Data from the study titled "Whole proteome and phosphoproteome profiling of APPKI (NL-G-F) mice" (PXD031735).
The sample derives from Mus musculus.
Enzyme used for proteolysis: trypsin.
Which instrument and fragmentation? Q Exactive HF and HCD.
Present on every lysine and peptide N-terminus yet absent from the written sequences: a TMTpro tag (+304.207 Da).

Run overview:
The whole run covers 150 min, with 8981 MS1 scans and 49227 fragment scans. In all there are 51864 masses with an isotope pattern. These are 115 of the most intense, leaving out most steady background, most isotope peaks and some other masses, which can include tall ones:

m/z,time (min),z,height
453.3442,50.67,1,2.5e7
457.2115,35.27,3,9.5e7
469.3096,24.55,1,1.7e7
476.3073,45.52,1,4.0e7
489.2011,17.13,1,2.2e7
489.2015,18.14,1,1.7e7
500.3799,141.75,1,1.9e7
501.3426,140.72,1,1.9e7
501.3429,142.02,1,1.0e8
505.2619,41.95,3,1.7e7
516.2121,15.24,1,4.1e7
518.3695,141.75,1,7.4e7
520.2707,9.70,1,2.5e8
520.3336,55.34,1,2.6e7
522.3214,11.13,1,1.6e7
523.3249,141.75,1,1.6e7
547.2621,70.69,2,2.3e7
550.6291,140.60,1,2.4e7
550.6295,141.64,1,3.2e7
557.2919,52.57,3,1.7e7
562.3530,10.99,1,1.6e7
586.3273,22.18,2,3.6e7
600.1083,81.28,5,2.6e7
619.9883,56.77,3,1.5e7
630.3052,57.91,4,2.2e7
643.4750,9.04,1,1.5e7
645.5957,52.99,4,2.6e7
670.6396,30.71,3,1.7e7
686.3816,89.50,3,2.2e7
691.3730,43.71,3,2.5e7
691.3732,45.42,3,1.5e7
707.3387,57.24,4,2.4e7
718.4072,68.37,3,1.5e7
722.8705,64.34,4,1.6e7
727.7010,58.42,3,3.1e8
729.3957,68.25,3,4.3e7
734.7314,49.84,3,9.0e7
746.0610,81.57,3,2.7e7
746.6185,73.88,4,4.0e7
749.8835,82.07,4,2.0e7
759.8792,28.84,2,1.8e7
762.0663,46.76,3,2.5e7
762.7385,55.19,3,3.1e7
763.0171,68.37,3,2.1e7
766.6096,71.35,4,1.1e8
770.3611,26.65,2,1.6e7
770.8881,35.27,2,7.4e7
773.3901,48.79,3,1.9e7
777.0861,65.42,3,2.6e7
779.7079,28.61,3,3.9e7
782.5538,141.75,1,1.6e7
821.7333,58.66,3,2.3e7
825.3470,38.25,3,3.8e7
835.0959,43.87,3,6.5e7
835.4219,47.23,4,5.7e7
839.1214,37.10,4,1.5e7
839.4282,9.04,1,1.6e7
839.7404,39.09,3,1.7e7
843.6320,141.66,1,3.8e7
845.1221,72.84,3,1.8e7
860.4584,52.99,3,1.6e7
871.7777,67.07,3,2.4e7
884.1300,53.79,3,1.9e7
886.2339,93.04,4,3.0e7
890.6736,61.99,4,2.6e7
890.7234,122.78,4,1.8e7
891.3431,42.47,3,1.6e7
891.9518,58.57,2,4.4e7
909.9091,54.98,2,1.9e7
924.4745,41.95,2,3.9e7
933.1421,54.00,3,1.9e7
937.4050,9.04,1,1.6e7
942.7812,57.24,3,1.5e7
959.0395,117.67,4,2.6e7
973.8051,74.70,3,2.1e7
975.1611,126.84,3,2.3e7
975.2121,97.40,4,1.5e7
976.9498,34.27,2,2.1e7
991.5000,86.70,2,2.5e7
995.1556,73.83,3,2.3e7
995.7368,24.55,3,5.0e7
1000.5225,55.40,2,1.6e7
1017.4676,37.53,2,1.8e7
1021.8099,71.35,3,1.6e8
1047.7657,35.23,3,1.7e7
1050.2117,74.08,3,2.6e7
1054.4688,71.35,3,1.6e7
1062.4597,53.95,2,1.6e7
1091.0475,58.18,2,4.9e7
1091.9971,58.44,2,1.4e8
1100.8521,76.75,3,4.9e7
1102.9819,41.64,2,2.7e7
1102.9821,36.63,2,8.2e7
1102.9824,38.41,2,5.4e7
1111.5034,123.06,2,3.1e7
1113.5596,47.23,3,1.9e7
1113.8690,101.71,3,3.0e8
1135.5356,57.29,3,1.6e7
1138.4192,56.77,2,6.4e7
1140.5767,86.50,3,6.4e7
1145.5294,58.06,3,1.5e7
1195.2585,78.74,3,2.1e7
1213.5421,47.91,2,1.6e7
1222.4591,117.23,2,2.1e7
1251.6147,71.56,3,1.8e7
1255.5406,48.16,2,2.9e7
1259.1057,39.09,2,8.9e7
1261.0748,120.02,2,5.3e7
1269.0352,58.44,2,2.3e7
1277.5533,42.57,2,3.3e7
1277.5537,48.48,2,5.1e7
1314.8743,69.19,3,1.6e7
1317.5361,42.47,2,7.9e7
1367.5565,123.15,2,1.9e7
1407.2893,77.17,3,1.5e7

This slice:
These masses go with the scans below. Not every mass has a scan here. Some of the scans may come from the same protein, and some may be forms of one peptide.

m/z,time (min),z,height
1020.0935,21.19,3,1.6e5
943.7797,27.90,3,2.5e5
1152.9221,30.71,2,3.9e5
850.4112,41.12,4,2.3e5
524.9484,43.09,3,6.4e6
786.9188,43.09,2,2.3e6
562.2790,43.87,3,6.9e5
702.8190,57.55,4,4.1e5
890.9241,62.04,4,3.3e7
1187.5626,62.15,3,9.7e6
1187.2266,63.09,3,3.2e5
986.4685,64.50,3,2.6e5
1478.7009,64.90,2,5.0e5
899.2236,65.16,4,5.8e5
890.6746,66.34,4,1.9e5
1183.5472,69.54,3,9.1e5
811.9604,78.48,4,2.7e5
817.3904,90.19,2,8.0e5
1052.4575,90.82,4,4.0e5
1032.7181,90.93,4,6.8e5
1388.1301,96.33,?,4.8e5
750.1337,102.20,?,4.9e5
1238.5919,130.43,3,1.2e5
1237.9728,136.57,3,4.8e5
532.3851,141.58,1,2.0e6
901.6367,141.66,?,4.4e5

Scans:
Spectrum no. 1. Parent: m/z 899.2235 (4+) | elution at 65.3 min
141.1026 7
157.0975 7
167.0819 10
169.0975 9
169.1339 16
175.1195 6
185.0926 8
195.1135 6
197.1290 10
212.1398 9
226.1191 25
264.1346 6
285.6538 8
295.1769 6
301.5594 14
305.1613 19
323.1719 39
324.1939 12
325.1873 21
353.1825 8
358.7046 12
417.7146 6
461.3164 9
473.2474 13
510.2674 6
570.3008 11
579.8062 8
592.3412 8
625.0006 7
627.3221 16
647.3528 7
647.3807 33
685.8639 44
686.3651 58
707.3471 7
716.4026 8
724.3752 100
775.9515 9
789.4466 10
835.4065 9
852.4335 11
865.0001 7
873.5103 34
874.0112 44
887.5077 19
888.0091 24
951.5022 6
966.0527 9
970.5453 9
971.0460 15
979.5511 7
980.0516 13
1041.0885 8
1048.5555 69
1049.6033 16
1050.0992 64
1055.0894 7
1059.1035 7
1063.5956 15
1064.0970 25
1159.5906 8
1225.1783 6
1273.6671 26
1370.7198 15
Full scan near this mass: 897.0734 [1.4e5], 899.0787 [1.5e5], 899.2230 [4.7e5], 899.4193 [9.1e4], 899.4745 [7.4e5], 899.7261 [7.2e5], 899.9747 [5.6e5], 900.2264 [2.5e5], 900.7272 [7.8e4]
Annotation: {"PA-CO internal": 141.10, "PA internal": 169.10, "PV-CO internal": 169.13, "y1": 175.12, "PP internal": 195.11, "PV internal": 197.13, "PQ internal": 226.12, "y6 2+": 285.65, "y7-H2O 2+": 305.16, "PPQ internal": 323.17, "b3 2+": 324.19, "QPV internal": 325.19, "b4-H2O 2+": 358.70, "y9-H2O 2+": 417.71, "b1": 461.32, "y5": 473.25, "y6": 570.30, "y12-H2O 2+": 579.81, "y7": 627.32, "PPQPVQ internal": 647.35, "b3": 647.38, "y14 2+": 685.86, "y14 2+ isotope": 686.37, "y8-NH3": 707.35, "b4-H2O": 716.40, "y8": 724.38, "b13-H2O 2+": 789.45, "y9-NH3": 835.41, "y9": 852.43, "b15-H2O 2+": 887.51, "b15-H2O 2+ isotope": 888.01, "y10": 951.50, "b17-H3PO4 2+": 979.55, "b17-H3PO4 2+ isotope": 980.05, "y11": 1048.56, "b19-H3PO4 2+": 1063.60, "b19-H3PO4 2+ isotope": 1064.10, "y12-NH3": 1159.59, "y13": 1273.67, "y14": 1370.72}
Top candidate: RAN(+0.98)SVQAARPAPAPVPS(+79.97)PAPPQPVQPGPPGGSR
Conf.: 0.90

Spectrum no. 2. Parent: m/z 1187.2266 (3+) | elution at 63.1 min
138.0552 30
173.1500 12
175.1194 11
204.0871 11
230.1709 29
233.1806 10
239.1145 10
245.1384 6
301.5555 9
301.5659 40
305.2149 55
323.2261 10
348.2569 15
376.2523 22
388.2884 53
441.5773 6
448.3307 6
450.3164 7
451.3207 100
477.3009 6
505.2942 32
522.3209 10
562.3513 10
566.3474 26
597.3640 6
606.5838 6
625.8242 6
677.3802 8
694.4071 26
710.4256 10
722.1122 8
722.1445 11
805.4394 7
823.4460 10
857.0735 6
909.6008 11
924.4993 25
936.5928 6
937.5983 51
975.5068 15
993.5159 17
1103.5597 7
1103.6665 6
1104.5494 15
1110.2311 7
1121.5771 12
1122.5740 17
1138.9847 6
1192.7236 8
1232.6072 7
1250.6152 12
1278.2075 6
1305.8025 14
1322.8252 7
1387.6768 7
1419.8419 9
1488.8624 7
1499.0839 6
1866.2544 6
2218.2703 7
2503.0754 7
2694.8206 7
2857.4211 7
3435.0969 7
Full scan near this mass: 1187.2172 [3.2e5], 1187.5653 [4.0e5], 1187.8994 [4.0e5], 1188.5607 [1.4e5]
Annotation: {"TH internal": 239.11, "cleaved tag": 305.21, "a1": 348.26, "b1": 376.25, "y1": 451.32, "a2": 477.30, "b2": 505.29, "EK internal": 562.35, "y2": 566.35, "y3-NH3": 677.38, "y3": 694.41, "b8 2+": 710.43, "y4-H2O": 805.44, "y4": 823.45, "a3": 909.60, "y5": 924.50, "b3": 937.60, "y6-H3PO4": 993.52, "b5-H2O": 1103.67, "y7-H3PO4": 1121.58, "y7-H3PO4 isotope": 1122.57, "b6": 1192.72, "y8-H3PO4": 1250.62, "b7": 1305.80, "y9-H3PO4": 1387.68, "b8": 1419.84, "b9-H3PO4": 1488.86}
Top candidate: AEKPSALNS(+79.97)EEETHEQS(+79.97)TEQDK
Conf.: 0.70
Competing matches: AEKPSALNSEEET(+79.97)HEQS(+79.97)TEQDK, 0.25

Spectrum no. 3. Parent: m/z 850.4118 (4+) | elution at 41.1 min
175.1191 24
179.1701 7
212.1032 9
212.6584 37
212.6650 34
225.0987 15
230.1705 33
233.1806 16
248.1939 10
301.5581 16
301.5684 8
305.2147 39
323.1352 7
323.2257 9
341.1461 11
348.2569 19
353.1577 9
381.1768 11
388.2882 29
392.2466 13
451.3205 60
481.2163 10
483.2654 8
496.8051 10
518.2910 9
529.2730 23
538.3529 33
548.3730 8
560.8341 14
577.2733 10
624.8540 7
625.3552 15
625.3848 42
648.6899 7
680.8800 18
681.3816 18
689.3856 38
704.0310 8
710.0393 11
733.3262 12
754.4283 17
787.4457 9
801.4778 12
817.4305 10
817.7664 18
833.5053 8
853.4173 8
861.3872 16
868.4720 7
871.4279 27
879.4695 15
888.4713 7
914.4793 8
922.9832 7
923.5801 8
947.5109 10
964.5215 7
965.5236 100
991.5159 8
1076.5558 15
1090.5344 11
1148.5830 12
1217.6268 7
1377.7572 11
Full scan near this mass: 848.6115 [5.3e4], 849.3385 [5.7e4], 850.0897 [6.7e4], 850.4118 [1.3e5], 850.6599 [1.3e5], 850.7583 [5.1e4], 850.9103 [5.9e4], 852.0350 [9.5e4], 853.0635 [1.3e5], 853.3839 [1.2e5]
Annotation: {"cleaved tag": 305.21, "PNE-H2O internal": 323.14, "PNE internal": 341.15, "y1": 451.32, "y6 2+": 483.27, "b4-H3PO4 2+": 496.81, "y2": 538.35, "b5-H3PO4 2+": 560.83, "b6-H3PO4 2+": 625.36, "y3": 625.38, "b7-H3PO4 2+": 689.39, "y4": 754.43, "b9-H3PO4 2+": 787.45, "y5": 868.47, "b11-H3PO4 2+": 888.47, "b3": 923.58, "y6-H2O": 947.51, "y6": 965.52, "y7-NH3": 1076.56, "b7-H3PO4": 1377.76}
Top candidate: GKES(+79.97)QEQPVSDS(+79.97)HQQPNESSK
Conf.: 0.75
Competing matches: GKES(+79.97)QEQPVS(+79.97)DSHQQPNESSK, 0.20

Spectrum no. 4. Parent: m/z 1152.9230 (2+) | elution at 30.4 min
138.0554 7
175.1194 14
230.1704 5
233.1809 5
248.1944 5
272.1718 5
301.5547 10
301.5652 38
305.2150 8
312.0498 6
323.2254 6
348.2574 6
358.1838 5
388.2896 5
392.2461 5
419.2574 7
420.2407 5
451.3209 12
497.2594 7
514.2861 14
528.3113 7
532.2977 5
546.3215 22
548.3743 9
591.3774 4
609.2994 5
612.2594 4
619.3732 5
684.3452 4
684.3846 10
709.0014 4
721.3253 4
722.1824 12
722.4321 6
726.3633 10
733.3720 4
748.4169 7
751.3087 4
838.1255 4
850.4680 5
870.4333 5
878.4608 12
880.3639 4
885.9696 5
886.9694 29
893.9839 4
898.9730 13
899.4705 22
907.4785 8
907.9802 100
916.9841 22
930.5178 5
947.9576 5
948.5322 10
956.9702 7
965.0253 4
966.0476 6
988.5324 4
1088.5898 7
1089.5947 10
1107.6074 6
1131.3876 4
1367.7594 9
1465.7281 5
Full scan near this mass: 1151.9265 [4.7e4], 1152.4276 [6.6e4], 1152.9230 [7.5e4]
Annotation: -
Top candidate: no confident match

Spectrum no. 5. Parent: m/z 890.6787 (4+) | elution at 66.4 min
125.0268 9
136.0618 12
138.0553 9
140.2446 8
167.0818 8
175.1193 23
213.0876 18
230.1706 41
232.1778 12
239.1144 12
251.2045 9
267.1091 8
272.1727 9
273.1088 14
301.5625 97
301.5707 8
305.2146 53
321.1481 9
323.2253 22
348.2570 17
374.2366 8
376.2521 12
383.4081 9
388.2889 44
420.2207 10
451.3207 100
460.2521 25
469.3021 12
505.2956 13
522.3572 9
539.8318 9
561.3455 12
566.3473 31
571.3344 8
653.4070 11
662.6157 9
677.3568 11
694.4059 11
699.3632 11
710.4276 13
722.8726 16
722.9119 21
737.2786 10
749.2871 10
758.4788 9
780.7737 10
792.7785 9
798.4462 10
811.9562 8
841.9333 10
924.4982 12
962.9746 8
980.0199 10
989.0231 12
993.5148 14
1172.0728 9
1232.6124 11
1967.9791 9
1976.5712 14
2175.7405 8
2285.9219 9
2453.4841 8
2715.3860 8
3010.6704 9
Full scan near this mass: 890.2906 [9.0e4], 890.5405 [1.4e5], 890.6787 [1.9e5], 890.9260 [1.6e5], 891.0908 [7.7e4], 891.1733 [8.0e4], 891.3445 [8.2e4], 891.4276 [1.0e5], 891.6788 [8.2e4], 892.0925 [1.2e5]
Annotation: {"cleaved tag": 305.21, "a1": 348.26, "b1": 376.25, "y1": 451.32, "b3 2+": 469.30, "b2": 505.30, "b5 2+": 561.35, "y2": 566.35, "b7 2+": 653.41, "y3": 694.41, "b8 2+": 710.43, "y5": 924.50, "b13-H3PO4 2+": 989.02, "y6-H3PO4": 993.51}
Top candidate: AEKPSALNS(+79.97)EEETHEQS(+79.97)TEQDK
Conf.: 0.45
Competing matches: AEKPSALNSEEET(+79.97)HEQS(+79.97)TEQDK, 0.40; anything else, 0.15

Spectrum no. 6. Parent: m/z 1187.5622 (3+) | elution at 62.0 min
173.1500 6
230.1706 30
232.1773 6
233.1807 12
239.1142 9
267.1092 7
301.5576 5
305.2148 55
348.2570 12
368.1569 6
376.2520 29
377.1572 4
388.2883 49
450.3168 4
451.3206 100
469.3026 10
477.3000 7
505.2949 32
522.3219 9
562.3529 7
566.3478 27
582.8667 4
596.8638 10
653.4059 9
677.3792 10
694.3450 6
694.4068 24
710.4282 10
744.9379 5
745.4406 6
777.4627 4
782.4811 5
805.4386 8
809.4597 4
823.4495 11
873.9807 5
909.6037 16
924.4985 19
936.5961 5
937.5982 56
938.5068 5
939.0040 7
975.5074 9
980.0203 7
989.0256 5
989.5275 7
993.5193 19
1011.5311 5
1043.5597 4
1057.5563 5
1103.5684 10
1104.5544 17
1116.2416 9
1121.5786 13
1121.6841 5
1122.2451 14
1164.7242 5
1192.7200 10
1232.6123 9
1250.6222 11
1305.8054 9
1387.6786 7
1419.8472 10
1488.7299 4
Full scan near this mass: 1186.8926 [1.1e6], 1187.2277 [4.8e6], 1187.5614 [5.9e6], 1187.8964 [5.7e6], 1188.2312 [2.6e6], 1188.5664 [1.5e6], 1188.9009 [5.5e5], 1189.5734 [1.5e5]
Annotation: {"TH internal": 239.11, "HE internal": 267.11, "cleaved tag": 305.21, "a1": 348.26, "ETH internal": 368.16, "b1": 376.25, "y1": 451.32, "b3 2+": 469.30, "a2": 477.30, "b2": 505.29, "EK internal": 562.35, "y2": 566.35, "b6 2+": 596.86, "b7 2+": 653.41, "y3-NH3": 677.38, "y9-H3PO4 2+": 694.35, "y3": 694.41, "b8 2+": 710.43, "b9-H3PO4 2+": 744.94, "b9-H3PO4 2+ isotope": 745.44, "y4-H2O": 805.44, "b10-H3PO4 2+": 809.46, "y4": 823.45, "b11-H3PO4 2+": 873.98, "a3": 909.60, "y5": 924.50, "b3": 937.60, "b12-H3PO4 2+": 938.51, "b12-H3PO4 2+ isotope": 939.00, "b13-H3PO4 2+": 989.03, "b13-H3PO4 2+ isotope": 989.53, "y6-H3PO4": 993.52, "b14-H3PO4 2+": 1057.56, "y7-H3PO4": 1121.58, "b5": 1121.68, "a6": 1164.72, "b6": 1192.72, "y8-H3PO4": 1250.62, "b7": 1305.81, "y9-H3PO4": 1387.68, "b8": 1419.85, "y10-H3PO4": 1488.73}
Top candidate: AEKPSALNS(+79.97)EEETHEQS(+79.97)TEQDK selected as M+1
Conf.: 0.95

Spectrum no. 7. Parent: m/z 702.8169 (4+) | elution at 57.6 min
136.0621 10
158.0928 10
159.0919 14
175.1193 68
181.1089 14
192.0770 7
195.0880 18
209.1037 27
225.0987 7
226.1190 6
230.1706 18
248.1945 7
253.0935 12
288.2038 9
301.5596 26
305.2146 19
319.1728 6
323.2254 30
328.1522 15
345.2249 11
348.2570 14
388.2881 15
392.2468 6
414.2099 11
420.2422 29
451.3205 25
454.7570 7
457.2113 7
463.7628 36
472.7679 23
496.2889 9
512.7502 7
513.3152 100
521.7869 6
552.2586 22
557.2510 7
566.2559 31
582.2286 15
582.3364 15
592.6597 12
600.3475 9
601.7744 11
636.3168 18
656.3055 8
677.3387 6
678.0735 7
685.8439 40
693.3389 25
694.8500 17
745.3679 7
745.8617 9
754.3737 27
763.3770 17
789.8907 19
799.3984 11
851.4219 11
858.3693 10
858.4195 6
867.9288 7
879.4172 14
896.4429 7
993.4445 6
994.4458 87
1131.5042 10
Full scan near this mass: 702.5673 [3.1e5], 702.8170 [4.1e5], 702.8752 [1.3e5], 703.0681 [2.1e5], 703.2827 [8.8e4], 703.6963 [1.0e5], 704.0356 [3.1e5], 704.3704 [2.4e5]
Annotation: {"y1-NH3": 158.09, "Imm-W": 159.09, "y1": 175.12, "HA-CO internal": 181.11, "HG internal": 195.09, "HA internal": 209.10, "DH-CO internal": 225.10, "PAG internal": 226.12, "DH internal": 253.09, "y2": 288.20, "cleaved tag": 305.21, "y3": 345.22, "a1": 392.25, "b1": 420.24, "y9-H3PO4 2+": 463.76, "y5-NH3": 496.29, "y9 2+": 512.75, "y5": 513.32, "b7-H2O 2+": 557.25, "b7 2+": 566.26, "y6-H3PO4": 582.34, "b8 2+": 601.77, "b3": 636.32, "parent-H3PO4 4+": 678.07, "y15-H3PO4 2+": 685.84, "b4": 693.34, "y16-H3PO4 2+": 754.37, "y17-H3PO4 2+": 789.89, "a5": 851.42, "y18-H3PO4 2+": 858.42, "b5": 879.42, "b6": 994.45, "b7": 1131.50}
Top candidate: DSEGWDHAHGGGTGDTSRS(+79.97)PAGLR selected as M+1
Conf.: 0.50
Competing matches: DSEGWDHAHGGGTGDTS(+79.97)RSPAGLR selected as M+1, 0.30; DSEGWDHAHGGGTGDT(+79.97)SRSPAGLR selected as M+1, 0.15

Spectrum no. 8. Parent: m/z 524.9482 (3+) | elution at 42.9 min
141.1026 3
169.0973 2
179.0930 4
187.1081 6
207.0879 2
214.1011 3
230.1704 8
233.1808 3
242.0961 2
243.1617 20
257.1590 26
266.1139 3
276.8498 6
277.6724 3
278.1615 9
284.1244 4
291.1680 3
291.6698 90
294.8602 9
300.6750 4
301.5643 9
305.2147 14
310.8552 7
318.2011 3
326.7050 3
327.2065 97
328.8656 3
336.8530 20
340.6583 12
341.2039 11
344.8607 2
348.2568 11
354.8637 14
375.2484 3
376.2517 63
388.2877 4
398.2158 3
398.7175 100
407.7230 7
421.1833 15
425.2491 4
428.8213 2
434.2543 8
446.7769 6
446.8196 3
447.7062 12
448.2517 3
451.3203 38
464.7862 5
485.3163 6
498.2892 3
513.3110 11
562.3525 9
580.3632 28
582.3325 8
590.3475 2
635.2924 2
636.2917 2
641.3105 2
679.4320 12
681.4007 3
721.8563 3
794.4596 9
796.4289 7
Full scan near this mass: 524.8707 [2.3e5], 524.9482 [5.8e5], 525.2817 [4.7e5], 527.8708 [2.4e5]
Annotation: {"b2 2+": 257.16, "b3-H3PO4 2+": 291.67, "cleaved tag": 305.21, "b3 2+": 340.66, "b4-H3PO4 2+": 341.20, "a1": 348.26, "b1": 376.25, "b5-H3PO4 2+": 398.72, "b5 2+": 447.71, "b6-H3PO4 2+": 448.25, "y1": 451.32, "a2": 485.32, "b2": 513.31, "y2-H2O": 562.35, "y2": 580.36, "b3-H3PO4": 582.33, "y3": 679.43, "b4-H3PO4": 681.40, "y4": 794.46, "b5-H3PO4": 796.43}
Top candidate: AHS(+79.97)VDVEK
Conf.: 0.99

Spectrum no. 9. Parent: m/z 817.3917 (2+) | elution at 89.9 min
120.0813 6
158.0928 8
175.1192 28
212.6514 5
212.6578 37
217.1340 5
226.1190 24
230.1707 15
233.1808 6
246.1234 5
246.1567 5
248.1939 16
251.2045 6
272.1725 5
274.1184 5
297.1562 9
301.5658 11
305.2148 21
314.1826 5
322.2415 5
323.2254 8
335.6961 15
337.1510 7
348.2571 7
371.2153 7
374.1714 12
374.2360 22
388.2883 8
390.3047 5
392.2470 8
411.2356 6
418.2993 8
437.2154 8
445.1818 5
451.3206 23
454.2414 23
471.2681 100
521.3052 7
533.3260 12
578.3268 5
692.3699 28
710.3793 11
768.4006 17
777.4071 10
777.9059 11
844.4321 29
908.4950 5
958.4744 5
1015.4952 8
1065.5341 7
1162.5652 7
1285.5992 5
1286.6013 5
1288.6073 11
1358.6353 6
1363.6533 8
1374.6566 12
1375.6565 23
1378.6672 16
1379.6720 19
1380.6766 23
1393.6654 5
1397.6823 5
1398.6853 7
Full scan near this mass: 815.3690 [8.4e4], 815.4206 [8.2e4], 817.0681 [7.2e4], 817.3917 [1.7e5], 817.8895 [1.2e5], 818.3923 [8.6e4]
Annotation: {"Imm-F": 120.08, "y1-NH3": 158.09, "y1": 175.12, "y2": 246.16, "PQA internal": 297.16, "cleaved tag": 305.21, "PFE internal": 374.17, "y4-NH3": 454.24, "y4": 471.27, "b2-H3PO4": 521.31, "b3-H3PO4": 578.33, "b4-H3PO4": 692.37, "parent-H3PO4 2+": 768.40, "y7": 844.43, "y8": 958.47, "y9": 1015.50, "b7-H3PO4": 1065.53, "y10": 1162.57}
Top candidate: S(+79.97)FGNPFEPQAR
Conf.: 0.99

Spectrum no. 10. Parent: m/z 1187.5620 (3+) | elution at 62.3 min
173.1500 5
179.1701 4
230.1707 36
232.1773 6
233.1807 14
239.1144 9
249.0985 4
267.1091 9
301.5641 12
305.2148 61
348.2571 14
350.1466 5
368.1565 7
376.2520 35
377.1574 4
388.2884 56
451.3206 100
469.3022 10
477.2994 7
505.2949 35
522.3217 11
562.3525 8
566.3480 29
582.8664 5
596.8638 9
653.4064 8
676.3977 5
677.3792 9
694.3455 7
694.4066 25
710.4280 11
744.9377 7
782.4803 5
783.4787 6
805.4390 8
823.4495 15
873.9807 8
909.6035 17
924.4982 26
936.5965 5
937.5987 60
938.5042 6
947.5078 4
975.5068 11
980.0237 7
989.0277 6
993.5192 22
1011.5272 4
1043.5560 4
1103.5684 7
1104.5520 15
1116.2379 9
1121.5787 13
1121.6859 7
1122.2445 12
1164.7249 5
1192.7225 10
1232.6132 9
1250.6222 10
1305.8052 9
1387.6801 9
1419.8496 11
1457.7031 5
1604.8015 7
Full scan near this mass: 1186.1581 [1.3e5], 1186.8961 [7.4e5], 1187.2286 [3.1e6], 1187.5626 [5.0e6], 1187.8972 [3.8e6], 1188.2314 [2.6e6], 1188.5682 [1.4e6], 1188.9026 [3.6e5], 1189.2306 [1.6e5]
Annotation: {"TH internal": 239.11, "HE-H2O internal": 249.10, "HE internal": 267.11, "cleaved tag": 305.21, "a1": 348.26, "ETH-H2O internal": 350.15, "ETH internal": 368.16, "b1": 376.25, "y1": 451.32, "b3 2+": 469.30, "a2": 477.30, "b2": 505.29, "EK internal": 562.35, "y2": 566.35, "b6 2+": 596.86, "b7 2+": 653.41, "y3-H2O": 676.40, "y3-NH3": 677.38, "y9-H3PO4 2+": 694.35, "y3": 694.41, "b8 2+": 710.43, "b9-H3PO4 2+": 744.94, "y4-H2O": 805.44, "y4": 823.45, "b11-H3PO4 2+": 873.98, "a3": 909.60, "y5": 924.50, "b3": 937.60, "b12-H3PO4 2+": 938.50, "b13-H3PO4 2+": 989.03, "y6-H3PO4": 993.52, "y7-H3PO4": 1121.58, "b5": 1121.69, "a6": 1164.72, "b6": 1192.72, "y8-H3PO4": 1250.62, "b7": 1305.81, "y9-H3PO4": 1387.68, "b8": 1419.85}
Top candidate: AEKPSALNS(+79.97)EEETHEQS(+79.97)TEQDK selected as M+1
Conf.: 0.95

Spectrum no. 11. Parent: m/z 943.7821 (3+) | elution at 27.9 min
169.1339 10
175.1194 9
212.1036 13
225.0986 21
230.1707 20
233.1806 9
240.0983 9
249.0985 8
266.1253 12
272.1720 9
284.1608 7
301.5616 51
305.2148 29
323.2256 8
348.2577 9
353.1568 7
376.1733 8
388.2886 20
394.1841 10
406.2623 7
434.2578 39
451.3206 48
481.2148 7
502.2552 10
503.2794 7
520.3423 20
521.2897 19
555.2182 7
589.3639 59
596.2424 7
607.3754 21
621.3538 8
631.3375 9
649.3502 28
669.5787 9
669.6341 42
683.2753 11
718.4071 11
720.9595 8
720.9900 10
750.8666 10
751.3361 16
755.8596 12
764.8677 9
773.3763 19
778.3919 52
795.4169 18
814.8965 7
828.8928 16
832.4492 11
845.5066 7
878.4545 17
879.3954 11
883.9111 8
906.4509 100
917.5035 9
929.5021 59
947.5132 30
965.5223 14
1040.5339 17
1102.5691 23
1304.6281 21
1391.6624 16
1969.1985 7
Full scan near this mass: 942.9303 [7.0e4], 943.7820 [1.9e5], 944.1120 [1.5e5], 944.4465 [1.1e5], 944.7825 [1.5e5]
Annotation: {"PN internal": 212.10, "SH internal": 225.10, "HQ internal": 266.13, "PVS internal": 284.16, "cleaved tag": 305.21, "SHQ internal": 353.16, "HQQ internal": 394.18, "a1": 406.26, "b1": 434.26, "y1": 451.32, "SHQQ internal": 481.21, "b2-H2O": 503.28, "y2-H3PO4": 520.34, "b2": 521.29, "y3-H3PO4": 607.38, "a3": 621.35, "b3-H2O": 631.34, "b3": 649.35, "b11-H2O 2+": 755.86, "b11 2+": 764.87, "b4": 778.39, "b12 2+": 828.89, "a5": 878.45, "b13-H2O 2+": 883.91, "b5": 906.45, "y6-H3PO4": 947.51, "b7": 1102.57, "b9": 1304.63, "b10": 1391.66}
Top candidate: ESQEQPVSDSHQQPNESS(+79.97)K
Conf.: 0.95

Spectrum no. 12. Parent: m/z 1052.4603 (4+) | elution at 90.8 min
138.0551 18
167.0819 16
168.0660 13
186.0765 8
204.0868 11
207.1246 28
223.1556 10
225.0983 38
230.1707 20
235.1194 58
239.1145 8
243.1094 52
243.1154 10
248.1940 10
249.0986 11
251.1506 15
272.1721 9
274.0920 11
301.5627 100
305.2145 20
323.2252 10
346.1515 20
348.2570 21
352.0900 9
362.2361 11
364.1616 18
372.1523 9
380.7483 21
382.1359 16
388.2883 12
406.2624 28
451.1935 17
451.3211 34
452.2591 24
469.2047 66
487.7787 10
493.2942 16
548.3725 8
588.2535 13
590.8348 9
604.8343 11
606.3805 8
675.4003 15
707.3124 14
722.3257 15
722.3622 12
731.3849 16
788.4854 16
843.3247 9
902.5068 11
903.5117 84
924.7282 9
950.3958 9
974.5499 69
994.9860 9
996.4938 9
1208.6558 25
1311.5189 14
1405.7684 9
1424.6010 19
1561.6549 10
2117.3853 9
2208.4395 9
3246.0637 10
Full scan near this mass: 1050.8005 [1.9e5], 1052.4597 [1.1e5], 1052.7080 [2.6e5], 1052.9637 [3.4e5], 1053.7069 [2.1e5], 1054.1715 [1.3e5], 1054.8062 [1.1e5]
Annotation: {"y2-H2O": 225.10, "y2": 243.11, "cleaved tag": 305.21, "HPE-H2O internal": 346.15, "PSS(+79.97) internal": 352.09, "HPE internal": 364.16, "y3": 372.15, "b1": 406.26, "y4-H2O": 451.19, "y4": 469.20, "b2": 493.29, "y5-H2O": 588.25, "b9-H3PO4 2+": 604.83, "b3": 606.38, "b4-H3PO4": 675.40, "y6": 707.31, "b5-H3PO4": 788.49, "b6-H3PO4": 903.51, "y8": 950.40, "b7-H3PO4": 974.55, "b9-H3PO4": 1208.66, "y11-CH4SO": 1311.52, "y12-CH4SO": 1424.60}
Top candidate: TSLS(+79.97)LDAPHPSS(+79.97)PNSDNVGQLHIM(+15.99)DYNETHPEHS
Conf.: 0.50
Competing matches: TSLS(+79.97)LDAPHPSSPNSDNVGQLHIM(+15.99)DY(+79.97)NETHPEHS, 0.15; TSLS(+79.97)LDAPHPS(+79.97)SPNSDNVGQLHIM(+15.99)DYNETHPEHS, 0.15; TSLS(+79.97)LDAPHPSSPNS(+79.97)DNVGQLHIM(+15.99)DYNETHPEHS, 0.10

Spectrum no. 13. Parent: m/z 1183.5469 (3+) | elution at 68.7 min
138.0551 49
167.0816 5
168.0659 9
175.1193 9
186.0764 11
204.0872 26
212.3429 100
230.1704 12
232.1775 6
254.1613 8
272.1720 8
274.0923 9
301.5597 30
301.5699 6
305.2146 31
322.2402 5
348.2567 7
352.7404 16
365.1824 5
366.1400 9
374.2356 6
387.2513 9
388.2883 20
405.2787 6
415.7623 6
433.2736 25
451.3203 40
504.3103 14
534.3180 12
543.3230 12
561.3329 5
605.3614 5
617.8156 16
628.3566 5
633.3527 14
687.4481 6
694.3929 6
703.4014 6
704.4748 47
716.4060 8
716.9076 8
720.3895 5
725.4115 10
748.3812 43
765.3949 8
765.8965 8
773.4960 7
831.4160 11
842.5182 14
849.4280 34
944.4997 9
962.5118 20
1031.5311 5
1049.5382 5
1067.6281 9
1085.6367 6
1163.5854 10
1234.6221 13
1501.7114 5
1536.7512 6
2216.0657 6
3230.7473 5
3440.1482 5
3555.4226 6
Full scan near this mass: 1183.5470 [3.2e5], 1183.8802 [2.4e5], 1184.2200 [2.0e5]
Annotation: {"PR internal": 254.16, "cleaved tag": 305.21, "y3 2+": 352.74, "y4-H3PO4 2+": 387.25, "a1": 405.28, "b1": 433.27, "y1": 451.32, "b2": 504.31, "y7-H3PO4 2+": 543.32, "a3": 605.36, "b3": 633.35, "y3-NH3": 687.45, "y3": 704.47, "a4": 720.39, "b4": 748.38, "y4-H3PO4": 773.50, "b5-H2O": 831.42, "b5": 849.43, "b6-H2O": 944.50, "b6": 962.51, "b7-H2O": 1031.53, "b7": 1049.54, "y7-H3PO4": 1085.64, "b8": 1163.59, "b9": 1234.62, "b12": 1536.75}
Top candidate: QAEDTISNASSQLSS(+79.97)PPTS(+79.97)PQSS(+79.97)PRK
Conf.: 0.35
Competing matches: QAEDTISNASSQLSSPPT(+79.97)S(+79.97)PQSS(+79.97)PRK, 0.20; QAEDTISNASSQLS(+79.97)SPPTS(+79.97)PQSS(+79.97)PRK, 0.15; QAEDTISNASSQLS(+79.97)S(+79.97)PPTSPQSS(+79.97)PRK, 0.10; anything else, 0.20

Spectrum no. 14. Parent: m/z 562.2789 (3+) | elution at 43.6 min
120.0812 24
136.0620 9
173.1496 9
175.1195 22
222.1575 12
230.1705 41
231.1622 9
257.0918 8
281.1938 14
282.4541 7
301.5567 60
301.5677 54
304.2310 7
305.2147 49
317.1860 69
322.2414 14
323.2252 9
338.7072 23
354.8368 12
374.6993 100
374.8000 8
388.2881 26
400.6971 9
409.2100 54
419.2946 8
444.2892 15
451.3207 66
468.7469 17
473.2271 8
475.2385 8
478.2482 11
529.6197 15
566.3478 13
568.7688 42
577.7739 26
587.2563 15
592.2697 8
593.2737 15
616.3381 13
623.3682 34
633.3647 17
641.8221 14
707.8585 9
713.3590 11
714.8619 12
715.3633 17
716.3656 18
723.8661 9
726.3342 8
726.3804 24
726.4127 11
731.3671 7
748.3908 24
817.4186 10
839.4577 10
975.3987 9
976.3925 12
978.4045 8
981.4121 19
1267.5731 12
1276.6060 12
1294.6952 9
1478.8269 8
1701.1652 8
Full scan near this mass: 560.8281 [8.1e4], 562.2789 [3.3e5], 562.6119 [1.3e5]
Annotation: {"Imm-F": 120.08, "b1 2+": 231.16, "cleaved tag": 305.21, "b3 2+": 317.19, "b4 2+": 374.70, "b5-H3PO4 2+": 409.21, "y1": 451.32, "parent-H3PO4 3+": 529.62, "y2": 566.35, "b8-H3PO4 2+": 568.77, "b3-NH3": 616.34, "y3": 623.37, "b3": 633.36, "b4-NH3": 731.37, "b4": 748.39, "b5-H3PO4": 817.42, "y5-H3PO4": 839.46}
Top candidate: RGDDS(+79.97)FGDK
Conf.: 0.99

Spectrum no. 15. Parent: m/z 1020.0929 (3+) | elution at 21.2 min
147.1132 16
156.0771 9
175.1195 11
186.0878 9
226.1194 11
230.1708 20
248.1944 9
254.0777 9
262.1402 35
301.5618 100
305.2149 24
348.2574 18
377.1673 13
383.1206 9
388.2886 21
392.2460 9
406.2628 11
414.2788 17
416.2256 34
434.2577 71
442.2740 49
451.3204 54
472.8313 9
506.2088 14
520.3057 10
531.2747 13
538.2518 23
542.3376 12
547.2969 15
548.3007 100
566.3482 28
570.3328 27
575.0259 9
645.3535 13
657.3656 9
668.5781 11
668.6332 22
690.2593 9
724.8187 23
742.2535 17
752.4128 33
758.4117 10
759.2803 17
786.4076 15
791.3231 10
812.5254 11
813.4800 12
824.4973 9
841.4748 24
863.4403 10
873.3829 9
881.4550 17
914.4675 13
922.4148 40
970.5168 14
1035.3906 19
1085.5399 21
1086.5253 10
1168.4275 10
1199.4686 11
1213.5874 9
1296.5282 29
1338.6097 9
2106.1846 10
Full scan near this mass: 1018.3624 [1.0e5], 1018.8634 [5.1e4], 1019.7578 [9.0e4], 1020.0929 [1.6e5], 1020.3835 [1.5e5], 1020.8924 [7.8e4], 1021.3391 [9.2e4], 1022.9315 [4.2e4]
Annotation: {"cleaved tag": 305.21, "a1": 414.28, "b1": 442.27, "y1": 451.32, "a2": 542.34, "y2": 566.35, "b2": 570.33, "b3": 657.37, "y4": 752.41, "a4": 758.41, "b4": 786.41, "y5-H2O": 863.44, "y5": 881.46, "b5": 914.47, "y15-NH3 2+": 1035.39, "b7": 1085.54, "b8": 1213.59}
Top candidate: HQSEQGNQGQES(+79.97)DS(+79.97)EAEGEDK selected as M+1
Conf.: 0.98

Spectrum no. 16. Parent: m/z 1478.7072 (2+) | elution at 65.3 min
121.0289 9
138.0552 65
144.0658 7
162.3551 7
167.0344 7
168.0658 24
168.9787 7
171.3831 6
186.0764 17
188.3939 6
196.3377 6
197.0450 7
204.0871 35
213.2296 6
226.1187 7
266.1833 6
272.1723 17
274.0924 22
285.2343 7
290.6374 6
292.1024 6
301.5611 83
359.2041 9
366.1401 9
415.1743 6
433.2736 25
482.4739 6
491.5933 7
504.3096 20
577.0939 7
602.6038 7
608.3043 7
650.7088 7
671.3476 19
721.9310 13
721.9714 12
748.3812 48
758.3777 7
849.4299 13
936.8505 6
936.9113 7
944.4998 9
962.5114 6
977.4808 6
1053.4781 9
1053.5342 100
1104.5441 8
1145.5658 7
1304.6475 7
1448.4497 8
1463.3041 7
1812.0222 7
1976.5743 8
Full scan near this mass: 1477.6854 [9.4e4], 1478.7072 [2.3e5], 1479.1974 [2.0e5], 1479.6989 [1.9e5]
Annotation: {"y2": 272.17, "y3": 359.20, "b1": 433.27, "b2": 504.31, "PPTSPQ internal": 608.30, "y6": 671.35, "b4": 748.38, "y7": 758.38, "b5": 849.43, "b6-H2O": 944.50, "b6": 962.51, "y10": 1053.53}
Top candidate: QAEDTISNASSQLSS(+79.97)PPTSPQSSPR
Conf.: 0.55
Competing matches: QAEDTIS(+79.97)NASSQLSSPPTSPQSSPR, 0.10; QAEDTISNASS(+79.97)QLSSPPTSPQSSPR, 0.10; QAEDTISNAS(+79.97)SQLSSPPTSPQSSPR, 0.05; anything else, 0.20

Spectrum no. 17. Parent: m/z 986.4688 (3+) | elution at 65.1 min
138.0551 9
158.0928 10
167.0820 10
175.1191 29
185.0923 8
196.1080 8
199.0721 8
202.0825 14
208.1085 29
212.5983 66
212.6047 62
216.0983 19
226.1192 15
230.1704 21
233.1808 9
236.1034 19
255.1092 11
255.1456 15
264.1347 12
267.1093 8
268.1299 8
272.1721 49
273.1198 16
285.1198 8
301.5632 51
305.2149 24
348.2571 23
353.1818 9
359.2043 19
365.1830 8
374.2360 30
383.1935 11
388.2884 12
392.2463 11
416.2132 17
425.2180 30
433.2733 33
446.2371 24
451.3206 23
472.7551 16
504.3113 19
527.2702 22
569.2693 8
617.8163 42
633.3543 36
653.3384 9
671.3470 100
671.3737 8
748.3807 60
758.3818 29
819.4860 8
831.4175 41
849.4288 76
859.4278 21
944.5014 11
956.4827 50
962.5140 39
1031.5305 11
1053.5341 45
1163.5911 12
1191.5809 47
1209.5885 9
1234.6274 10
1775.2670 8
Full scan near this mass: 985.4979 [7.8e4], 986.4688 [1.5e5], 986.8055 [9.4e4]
Annotation: {"y1-NH3": 158.09, "SP-H2O internal": 167.08, "y1": 175.12, "SP internal": 185.09, "SN internal": 202.08, "SQ internal": 216.10, "PQ internal": 226.12, "SNA-H2O internal": 255.11, "y2-NH3": 255.15, "y2": 272.17, "SNA internal": 273.12, "cleaved tag": 305.21, "y3": 359.20, "PPTS internal": 383.19, "TISN internal": 416.21, "b1": 433.27, "y4": 446.24, "b2": 504.31, "y10 2+": 527.27, "b3": 633.35, "y6-H2O": 653.34, "y6": 671.35, "b4": 748.38, "y7": 758.38, "b5-H2O": 831.42, "b5": 849.43, "y8": 859.43, "b6-H2O": 944.50, "y9": 956.48, "b6": 962.51, "b7-H2O": 1031.53, "y10": 1053.53, "b8": 1163.59, "y12-H3PO4": 1209.59, "b9": 1234.63}
Top candidate: QAEDTISNASSQLSS(+79.97)PPTSPQSSPR selected as M+1
Conf.: 0.80
Competing matches: QAEDTISNASSQLS(+79.97)SPPTSPQSSPR selected as M+1, 0.15

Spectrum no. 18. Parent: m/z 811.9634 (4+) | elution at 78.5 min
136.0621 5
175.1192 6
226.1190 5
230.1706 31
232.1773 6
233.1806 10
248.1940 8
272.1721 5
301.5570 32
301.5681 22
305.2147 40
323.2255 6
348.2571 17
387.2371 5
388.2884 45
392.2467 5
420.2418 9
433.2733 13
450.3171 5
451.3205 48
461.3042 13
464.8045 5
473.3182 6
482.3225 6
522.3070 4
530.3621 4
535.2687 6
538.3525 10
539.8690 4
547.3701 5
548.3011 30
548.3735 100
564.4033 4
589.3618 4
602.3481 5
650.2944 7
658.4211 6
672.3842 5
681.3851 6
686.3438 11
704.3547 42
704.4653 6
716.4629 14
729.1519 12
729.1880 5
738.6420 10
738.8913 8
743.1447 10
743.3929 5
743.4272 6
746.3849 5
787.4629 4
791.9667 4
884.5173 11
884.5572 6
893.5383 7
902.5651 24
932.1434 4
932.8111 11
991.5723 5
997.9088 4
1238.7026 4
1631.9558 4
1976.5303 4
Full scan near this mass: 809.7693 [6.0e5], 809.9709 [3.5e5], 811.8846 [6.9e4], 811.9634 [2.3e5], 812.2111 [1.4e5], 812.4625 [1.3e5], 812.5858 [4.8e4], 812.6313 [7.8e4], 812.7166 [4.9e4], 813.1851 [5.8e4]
Annotation: {"cleaved tag": 305.21, "b1": 433.27, "y1": 451.32, "y2-H2O": 530.36, "b2": 548.30, "y2": 548.37, "PQK internal": 658.42, "b7-H3PO4 2+": 681.39, "b4-H3PO4": 704.35, "y4": 704.47, "y8 2+": 716.46, "parent-H3PO4 4+": 787.46, "PQEPK internal": 884.52, "y6-H2O": 884.56, "y11 2+": 893.54, "y6": 902.57}
Top candidate: QDSS(+79.97)PQKPQEPKPTGVPK
Conf.: 0.70
Competing matches: QDS(+79.97)SPQKPQEPKPTGVPK, 0.20

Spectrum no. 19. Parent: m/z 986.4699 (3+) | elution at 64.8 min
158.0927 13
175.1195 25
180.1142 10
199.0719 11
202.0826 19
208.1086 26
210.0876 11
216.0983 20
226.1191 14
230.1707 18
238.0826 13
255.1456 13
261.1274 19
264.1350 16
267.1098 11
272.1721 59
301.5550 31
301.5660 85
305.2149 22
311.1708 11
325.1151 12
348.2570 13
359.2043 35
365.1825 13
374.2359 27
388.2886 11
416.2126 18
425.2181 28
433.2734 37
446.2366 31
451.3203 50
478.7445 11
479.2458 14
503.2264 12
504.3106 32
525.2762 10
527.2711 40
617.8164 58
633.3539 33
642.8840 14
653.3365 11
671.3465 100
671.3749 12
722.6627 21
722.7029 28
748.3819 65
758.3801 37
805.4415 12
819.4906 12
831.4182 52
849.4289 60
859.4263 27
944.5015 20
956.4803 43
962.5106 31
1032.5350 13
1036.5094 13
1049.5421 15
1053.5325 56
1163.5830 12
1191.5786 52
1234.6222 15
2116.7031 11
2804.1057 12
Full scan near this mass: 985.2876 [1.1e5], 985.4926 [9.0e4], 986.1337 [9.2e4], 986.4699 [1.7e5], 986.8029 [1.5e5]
Annotation: {"y1-NH3": 158.09, "y1": 175.12, "SN internal": 202.08, "SQ internal": 216.10, "PQ internal": 226.12, "y2-NH3": 255.15, "y2": 272.17, "cleaved tag": 305.21, "y3": 359.20, "TISN internal": 416.21, "b1": 433.27, "y4": 446.24, "y9 2+": 478.74, "y9 2+ isotope": 479.25, "b2": 504.31, "y10 2+": 527.27, "b3": 633.35, "y6-H2O": 653.34, "y6": 671.35, "b4": 748.38, "y7": 758.38, "b5-H2O": 831.42, "b5": 849.43, "y8": 859.43, "b6-H2O": 944.50, "y9": 956.48, "b6": 962.51, "y10-NH3": 1036.51, "b7": 1049.54, "y10": 1053.53, "b8": 1163.58, "b9": 1234.62}
Top candidate: QAEDTISNASSQLSS(+79.97)PPTSPQSSPR selected as M+1
Conf.: 0.65
Competing matches: QAEDTISNASSQLS(+79.97)SPPTSPQSSPR selected as M+1, 0.20; QAEDTISNASS(+79.97)QLSSPPTSPQSSPR selected as M+1, 0.05; QAEDTISNAS(+79.97)SQLSSPPTSPQSSPR selected as M+1, 0.05

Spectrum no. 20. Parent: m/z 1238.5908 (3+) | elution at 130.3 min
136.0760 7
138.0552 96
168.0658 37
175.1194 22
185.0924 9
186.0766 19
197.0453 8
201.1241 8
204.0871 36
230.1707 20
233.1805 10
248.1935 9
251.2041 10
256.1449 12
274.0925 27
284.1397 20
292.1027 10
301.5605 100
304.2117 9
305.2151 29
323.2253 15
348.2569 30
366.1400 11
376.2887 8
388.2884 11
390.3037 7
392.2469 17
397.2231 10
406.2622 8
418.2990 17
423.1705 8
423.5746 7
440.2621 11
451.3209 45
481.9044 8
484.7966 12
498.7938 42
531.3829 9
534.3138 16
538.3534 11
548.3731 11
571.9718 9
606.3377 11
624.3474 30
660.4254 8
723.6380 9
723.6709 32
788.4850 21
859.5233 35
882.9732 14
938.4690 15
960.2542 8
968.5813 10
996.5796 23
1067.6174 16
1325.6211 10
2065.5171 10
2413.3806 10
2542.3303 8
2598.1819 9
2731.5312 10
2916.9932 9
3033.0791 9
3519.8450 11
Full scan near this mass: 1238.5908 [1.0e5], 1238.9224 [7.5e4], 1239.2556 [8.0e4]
Annotation: {"y1": 175.12, "cleaved tag": 305.22, "a1": 390.30, "PWL internal": 397.22, "b1": 418.30, "y4": 440.26, "b6 2+": 498.79, "b2": 531.38, "b7 2+": 534.31, "y6-H2O": 606.34, "y6": 624.35, "b3": 660.43, "b4": 788.49, "b5": 859.52, "b12 2+": 882.97, "y10-H3PO4": 938.47, "a6": 968.58, "b6": 996.58, "b7": 1067.62}
Top candidate: LLEQAHAPWLWDAWGPDSPSDSSAS(+79.97)PSPAPR selected as M+1
Conf.: 0.60
Competing matches: LLEQAHAPWLWDAWGPDSPSDSS(+79.97)ASPSPAPR selected as M+1, 0.15; LLEQAHAPWLWDAWGPDSPSDS(+79.97)SASPSPAPR selected as M+1, 0.10; anything else, 0.15

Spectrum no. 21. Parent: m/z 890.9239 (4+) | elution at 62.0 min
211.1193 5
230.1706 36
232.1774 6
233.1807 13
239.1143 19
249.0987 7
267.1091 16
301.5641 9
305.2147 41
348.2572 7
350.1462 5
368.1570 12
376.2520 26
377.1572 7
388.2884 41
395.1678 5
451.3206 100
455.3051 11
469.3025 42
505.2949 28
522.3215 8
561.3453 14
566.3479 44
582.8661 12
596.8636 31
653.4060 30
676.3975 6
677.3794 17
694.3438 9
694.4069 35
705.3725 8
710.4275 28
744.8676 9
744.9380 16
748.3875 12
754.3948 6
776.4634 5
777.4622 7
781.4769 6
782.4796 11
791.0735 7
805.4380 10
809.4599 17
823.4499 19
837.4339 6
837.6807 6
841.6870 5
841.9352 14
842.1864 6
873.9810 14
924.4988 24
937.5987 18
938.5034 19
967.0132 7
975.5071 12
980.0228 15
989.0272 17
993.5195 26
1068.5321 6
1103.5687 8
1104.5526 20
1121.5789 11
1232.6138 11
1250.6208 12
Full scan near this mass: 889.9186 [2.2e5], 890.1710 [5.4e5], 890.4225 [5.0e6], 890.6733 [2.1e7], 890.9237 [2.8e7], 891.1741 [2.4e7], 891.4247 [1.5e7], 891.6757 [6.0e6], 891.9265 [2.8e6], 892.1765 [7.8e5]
Annotation: {"TH-CO internal": 211.12, "TH internal": 239.11, "HE-H2O internal": 249.10, "HE internal": 267.11, "cleaved tag": 305.21, "a1": 348.26, "ETH-H2O internal": 350.15, "ETH internal": 368.16, "b1": 376.25, "HEQ-H2O internal": 377.16, "HEQ internal": 395.17, "y1": 451.32, "b3 2+": 469.30, "b2": 505.29, "b5 2+": 561.35, "y2": 566.35, "b6 2+": 596.86, "b7 2+": 653.41, "y3-H2O": 676.40, "y3-NH3": 677.38, "y9-H3PO4 2+": 694.34, "y3": 694.41, "b8 2+": 710.43, "y10-H3PO4 2+": 744.87, "b9-H3PO4 2+": 744.94, "y4-H2O": 805.44, "b10-H3PO4 2+": 809.46, "y4": 823.45, "b11-H3PO4 2+": 873.98, "y5": 924.50, "b3": 937.60, "b12-H3PO4 2+": 938.50, "b13-H3PO4 2+": 989.03, "y6-H3PO4": 993.52, "y7-H3PO4": 1121.58, "y8-H3PO4": 1250.62}
Top candidate: AEKPSALNS(+79.97)EEETHEQS(+79.97)TEQDK selected as M+1
Conf.: 0.95

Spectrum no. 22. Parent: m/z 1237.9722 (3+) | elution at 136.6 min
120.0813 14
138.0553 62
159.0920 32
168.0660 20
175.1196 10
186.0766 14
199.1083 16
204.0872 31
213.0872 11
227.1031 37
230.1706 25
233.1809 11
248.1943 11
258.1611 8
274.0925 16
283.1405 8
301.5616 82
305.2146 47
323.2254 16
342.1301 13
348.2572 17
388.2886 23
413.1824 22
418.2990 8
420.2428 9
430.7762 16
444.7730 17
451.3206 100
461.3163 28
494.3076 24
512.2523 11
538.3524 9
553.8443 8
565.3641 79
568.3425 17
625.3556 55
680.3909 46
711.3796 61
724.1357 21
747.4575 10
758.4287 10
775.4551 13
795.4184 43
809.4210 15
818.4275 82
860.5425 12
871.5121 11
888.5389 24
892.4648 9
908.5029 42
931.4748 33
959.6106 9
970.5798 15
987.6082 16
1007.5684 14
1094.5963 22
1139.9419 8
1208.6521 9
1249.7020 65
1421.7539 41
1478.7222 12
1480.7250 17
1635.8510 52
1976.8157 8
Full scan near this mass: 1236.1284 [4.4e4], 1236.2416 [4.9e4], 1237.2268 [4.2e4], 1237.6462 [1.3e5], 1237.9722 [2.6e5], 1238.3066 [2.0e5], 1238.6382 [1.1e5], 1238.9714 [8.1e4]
Annotation: {"Imm-F": 120.08, "Imm-W": 159.09, "PE-CO internal": 199.11, "DP internal": 213.09, "PE internal": 227.10, "cleaved tag": 305.21, "DPE internal": 342.13, "PEW internal": 413.18, "b4 2+": 444.77, "y1": 451.32, "b1": 461.32, "b5 2+": 494.31, "PEWV internal": 512.25, "y2": 565.36, "b7 2+": 625.36, "y3": 680.39, "b9 2+": 711.38, "a3": 747.46, "b3-NH3": 758.43, "b3": 775.46, "y4": 795.42, "b11-H2O 2+": 809.42, "b11 2+": 818.43, "a4": 860.54, "b4-NH3": 871.51, "b4": 888.54, "y5": 908.50, "b13 2+": 931.47, "a5": 959.61, "b5-NH3": 970.58, "b5": 987.61, "y6": 1007.57, "y7": 1094.60, "y8": 1208.65, "b7": 1249.70, "b9": 1421.75, "b11": 1635.85}
Top candidate: RQWIVFDGDVDPEWVENLNSVLDDNK selected as M+1
Conf.: 0.95

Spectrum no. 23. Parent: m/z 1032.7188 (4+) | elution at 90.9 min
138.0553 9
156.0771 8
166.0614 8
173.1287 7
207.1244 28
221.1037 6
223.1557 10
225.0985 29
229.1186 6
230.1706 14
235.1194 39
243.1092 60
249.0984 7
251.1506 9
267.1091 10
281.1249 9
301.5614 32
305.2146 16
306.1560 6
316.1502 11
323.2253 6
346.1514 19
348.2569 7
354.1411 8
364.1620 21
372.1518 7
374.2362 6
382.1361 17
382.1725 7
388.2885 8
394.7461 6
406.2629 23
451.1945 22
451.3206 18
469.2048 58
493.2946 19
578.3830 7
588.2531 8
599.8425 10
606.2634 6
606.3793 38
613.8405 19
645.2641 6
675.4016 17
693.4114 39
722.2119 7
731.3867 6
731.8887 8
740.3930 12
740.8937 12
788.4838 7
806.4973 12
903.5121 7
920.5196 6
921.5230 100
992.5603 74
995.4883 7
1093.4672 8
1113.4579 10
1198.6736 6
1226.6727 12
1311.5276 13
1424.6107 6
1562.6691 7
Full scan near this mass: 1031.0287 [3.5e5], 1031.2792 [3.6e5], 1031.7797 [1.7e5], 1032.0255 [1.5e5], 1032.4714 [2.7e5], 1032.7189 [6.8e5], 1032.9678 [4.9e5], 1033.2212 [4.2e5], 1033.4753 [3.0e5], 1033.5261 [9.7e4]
Annotation: {"PH-CO internal": 207.12, "LH-CO internal": 223.16, "y2-H2O": 225.10, "LD internal": 229.12, "PH internal": 235.12, "y2": 243.11, "EH-H2O internal": 249.10, "LH internal": 251.15, "EH internal": 267.11, "cleaved tag": 305.21, "APH internal": 306.16, "SLD internal": 316.15, "HPE-H2O internal": 346.15, "y3-H2O": 354.14, "HPE internal": 364.16, "y3": 372.15, "b1": 406.26, "y4-H2O": 451.19, "y4": 469.20, "b2": 493.29, "a3": 578.38, "y5-H2O": 588.25, "y5": 606.26, "b3": 606.38, "b9 2+": 613.84, "b4-H2O": 675.40, "b4": 693.41, "b12-H3PO4 2+": 740.39, "b12-H3PO4 2+ isotope": 740.89, "b5-H2O": 788.48, "b5": 806.50, "b6-H2O": 903.51, "b6": 921.52, "b7": 992.56, "y9": 1113.46, "a9": 1198.67, "b9": 1226.67, "y11-CH4SO": 1311.53, "y12-CH4SO": 1424.61}
Top candidate: TSLSLDAPHPSS(+79.97)PNSDNVGQLHIM(+15.99)DYNETHPEHS selected as M+1
Conf.: 0.70
Competing matches: TSLSLDAPHPS(+79.97)SPNSDNVGQLHIM(+15.99)DYNETHPEHS selected as M+1, 0.15; anything else, 0.15

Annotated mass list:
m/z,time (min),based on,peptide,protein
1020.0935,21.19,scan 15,HQSEQGNQGQES(+79.97)DS(+79.97)EAEGEDK selected as M+1,Sparcl1
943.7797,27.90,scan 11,ESQEQPVSDSHQQPNESS(+79.97)K,Sparcl1
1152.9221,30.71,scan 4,unknown,-
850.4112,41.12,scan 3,GKES(+79.97)QEQPVSDS(+79.97)HQQPNESSK (site uncertain),Sparcl1
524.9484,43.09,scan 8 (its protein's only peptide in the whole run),AHS(+79.97)VDVEK,Ccsap (rests on one peptide)
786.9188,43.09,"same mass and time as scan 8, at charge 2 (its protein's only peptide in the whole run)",AHS(+79.97)VDVEK,Ccsap (rests on one peptide)
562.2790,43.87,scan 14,RGDDS(+79.97)FGDK,Eif4b
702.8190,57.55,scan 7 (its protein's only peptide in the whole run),DSEGWDHAHGGGTGDTSRS(+79.97)PAGLR selected as M+1 (site uncertain),Rph3a (rests on one peptide)
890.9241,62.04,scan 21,AEKPSALNS(+79.97)EEETHEQS(+79.97)TEQDK selected as M+1,Sparcl1
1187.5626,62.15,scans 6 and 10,AEKPSALNS(+79.97)EEETHEQS(+79.97)TEQDK selected as M+1,Sparcl1
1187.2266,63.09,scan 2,AEKPSALNS(+79.97)EEETHEQS(+79.97)TEQDK (site uncertain),Sparcl1
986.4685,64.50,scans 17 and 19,QAEDTISNASSQLSS(+79.97)PPTSPQSSPR selected as M+1 (site uncertain),Rapgef2
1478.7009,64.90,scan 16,QAEDTISNASSQLSS(+79.97)PPTSPQSSPR (site uncertain),Rapgef2
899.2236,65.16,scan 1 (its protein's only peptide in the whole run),RAN(+0.98)SVQAARPAPAPVPS(+79.97)PAPPQPVQPGPPGGSR,Rph3a (rests on one peptide)
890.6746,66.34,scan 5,AEKPSALNS(+79.97)EEETHEQS(+79.97)TEQDK (site uncertain),Sparcl1
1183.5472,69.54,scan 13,QAEDTISNASSQLSS(+79.97)PPTS(+79.97)PQSS(+79.97)PRK (only a guess),"Rapgef2, if the peptide is right"
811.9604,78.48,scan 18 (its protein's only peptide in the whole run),QDSS(+79.97)PQKPQEPKPTGVPK (site uncertain),Nmnat1 (rests on one peptide)
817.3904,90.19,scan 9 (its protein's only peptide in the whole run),S(+79.97)FGNPFEPQAR,Camkk1 (rests on one peptide)
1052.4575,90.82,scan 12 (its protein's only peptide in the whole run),TSLS(+79.97)LDAPHPSS(+79.97)PNSDNVGQLHIM(+15.99)DYNETHPEHS (site uncertain),Tsc1 (rests on one peptide)
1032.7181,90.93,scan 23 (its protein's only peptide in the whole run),TSLSLDAPHPSS(+79.97)PNSDNVGQLHIM(+15.99)DYNETHPEHS selected as M+1 (site uncertain),Tsc1 (rests on one peptide)
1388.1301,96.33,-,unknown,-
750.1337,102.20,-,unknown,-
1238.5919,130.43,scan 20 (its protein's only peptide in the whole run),LLEQAHAPWLWDAWGPDSPSDSSAS(+79.97)PSPAPR selected as M+1 (site uncertain),Ccsap (rests on one peptide)
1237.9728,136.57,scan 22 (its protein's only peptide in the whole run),RQWIVFDGDVDPEWVENLNSVLDDNK selected as M+1,Dync1h1 (rests on one peptide)
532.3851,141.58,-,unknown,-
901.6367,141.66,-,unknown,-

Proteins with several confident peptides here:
- Scans 1 and 7: 2 peptides of Rabphilin-3A (Rph3a, P47708). These scans cover residues 244-300 of its 681 residues.
- Scans 2, 3, 5, 6, 10, 11, 15 and 21: 4 peptides of SPARC-like protein 1 (Sparcl1, P70663). These scans cover residues 62-83, 152-172 and 259-279 of its 650 residues.
- Scans 8 and 20: 2 peptides of Centriole, cilia and spindle-associated protein (Ccsap, Q8QZT2). These scans cover residues 39-69 and 220-227 of its 252 residues.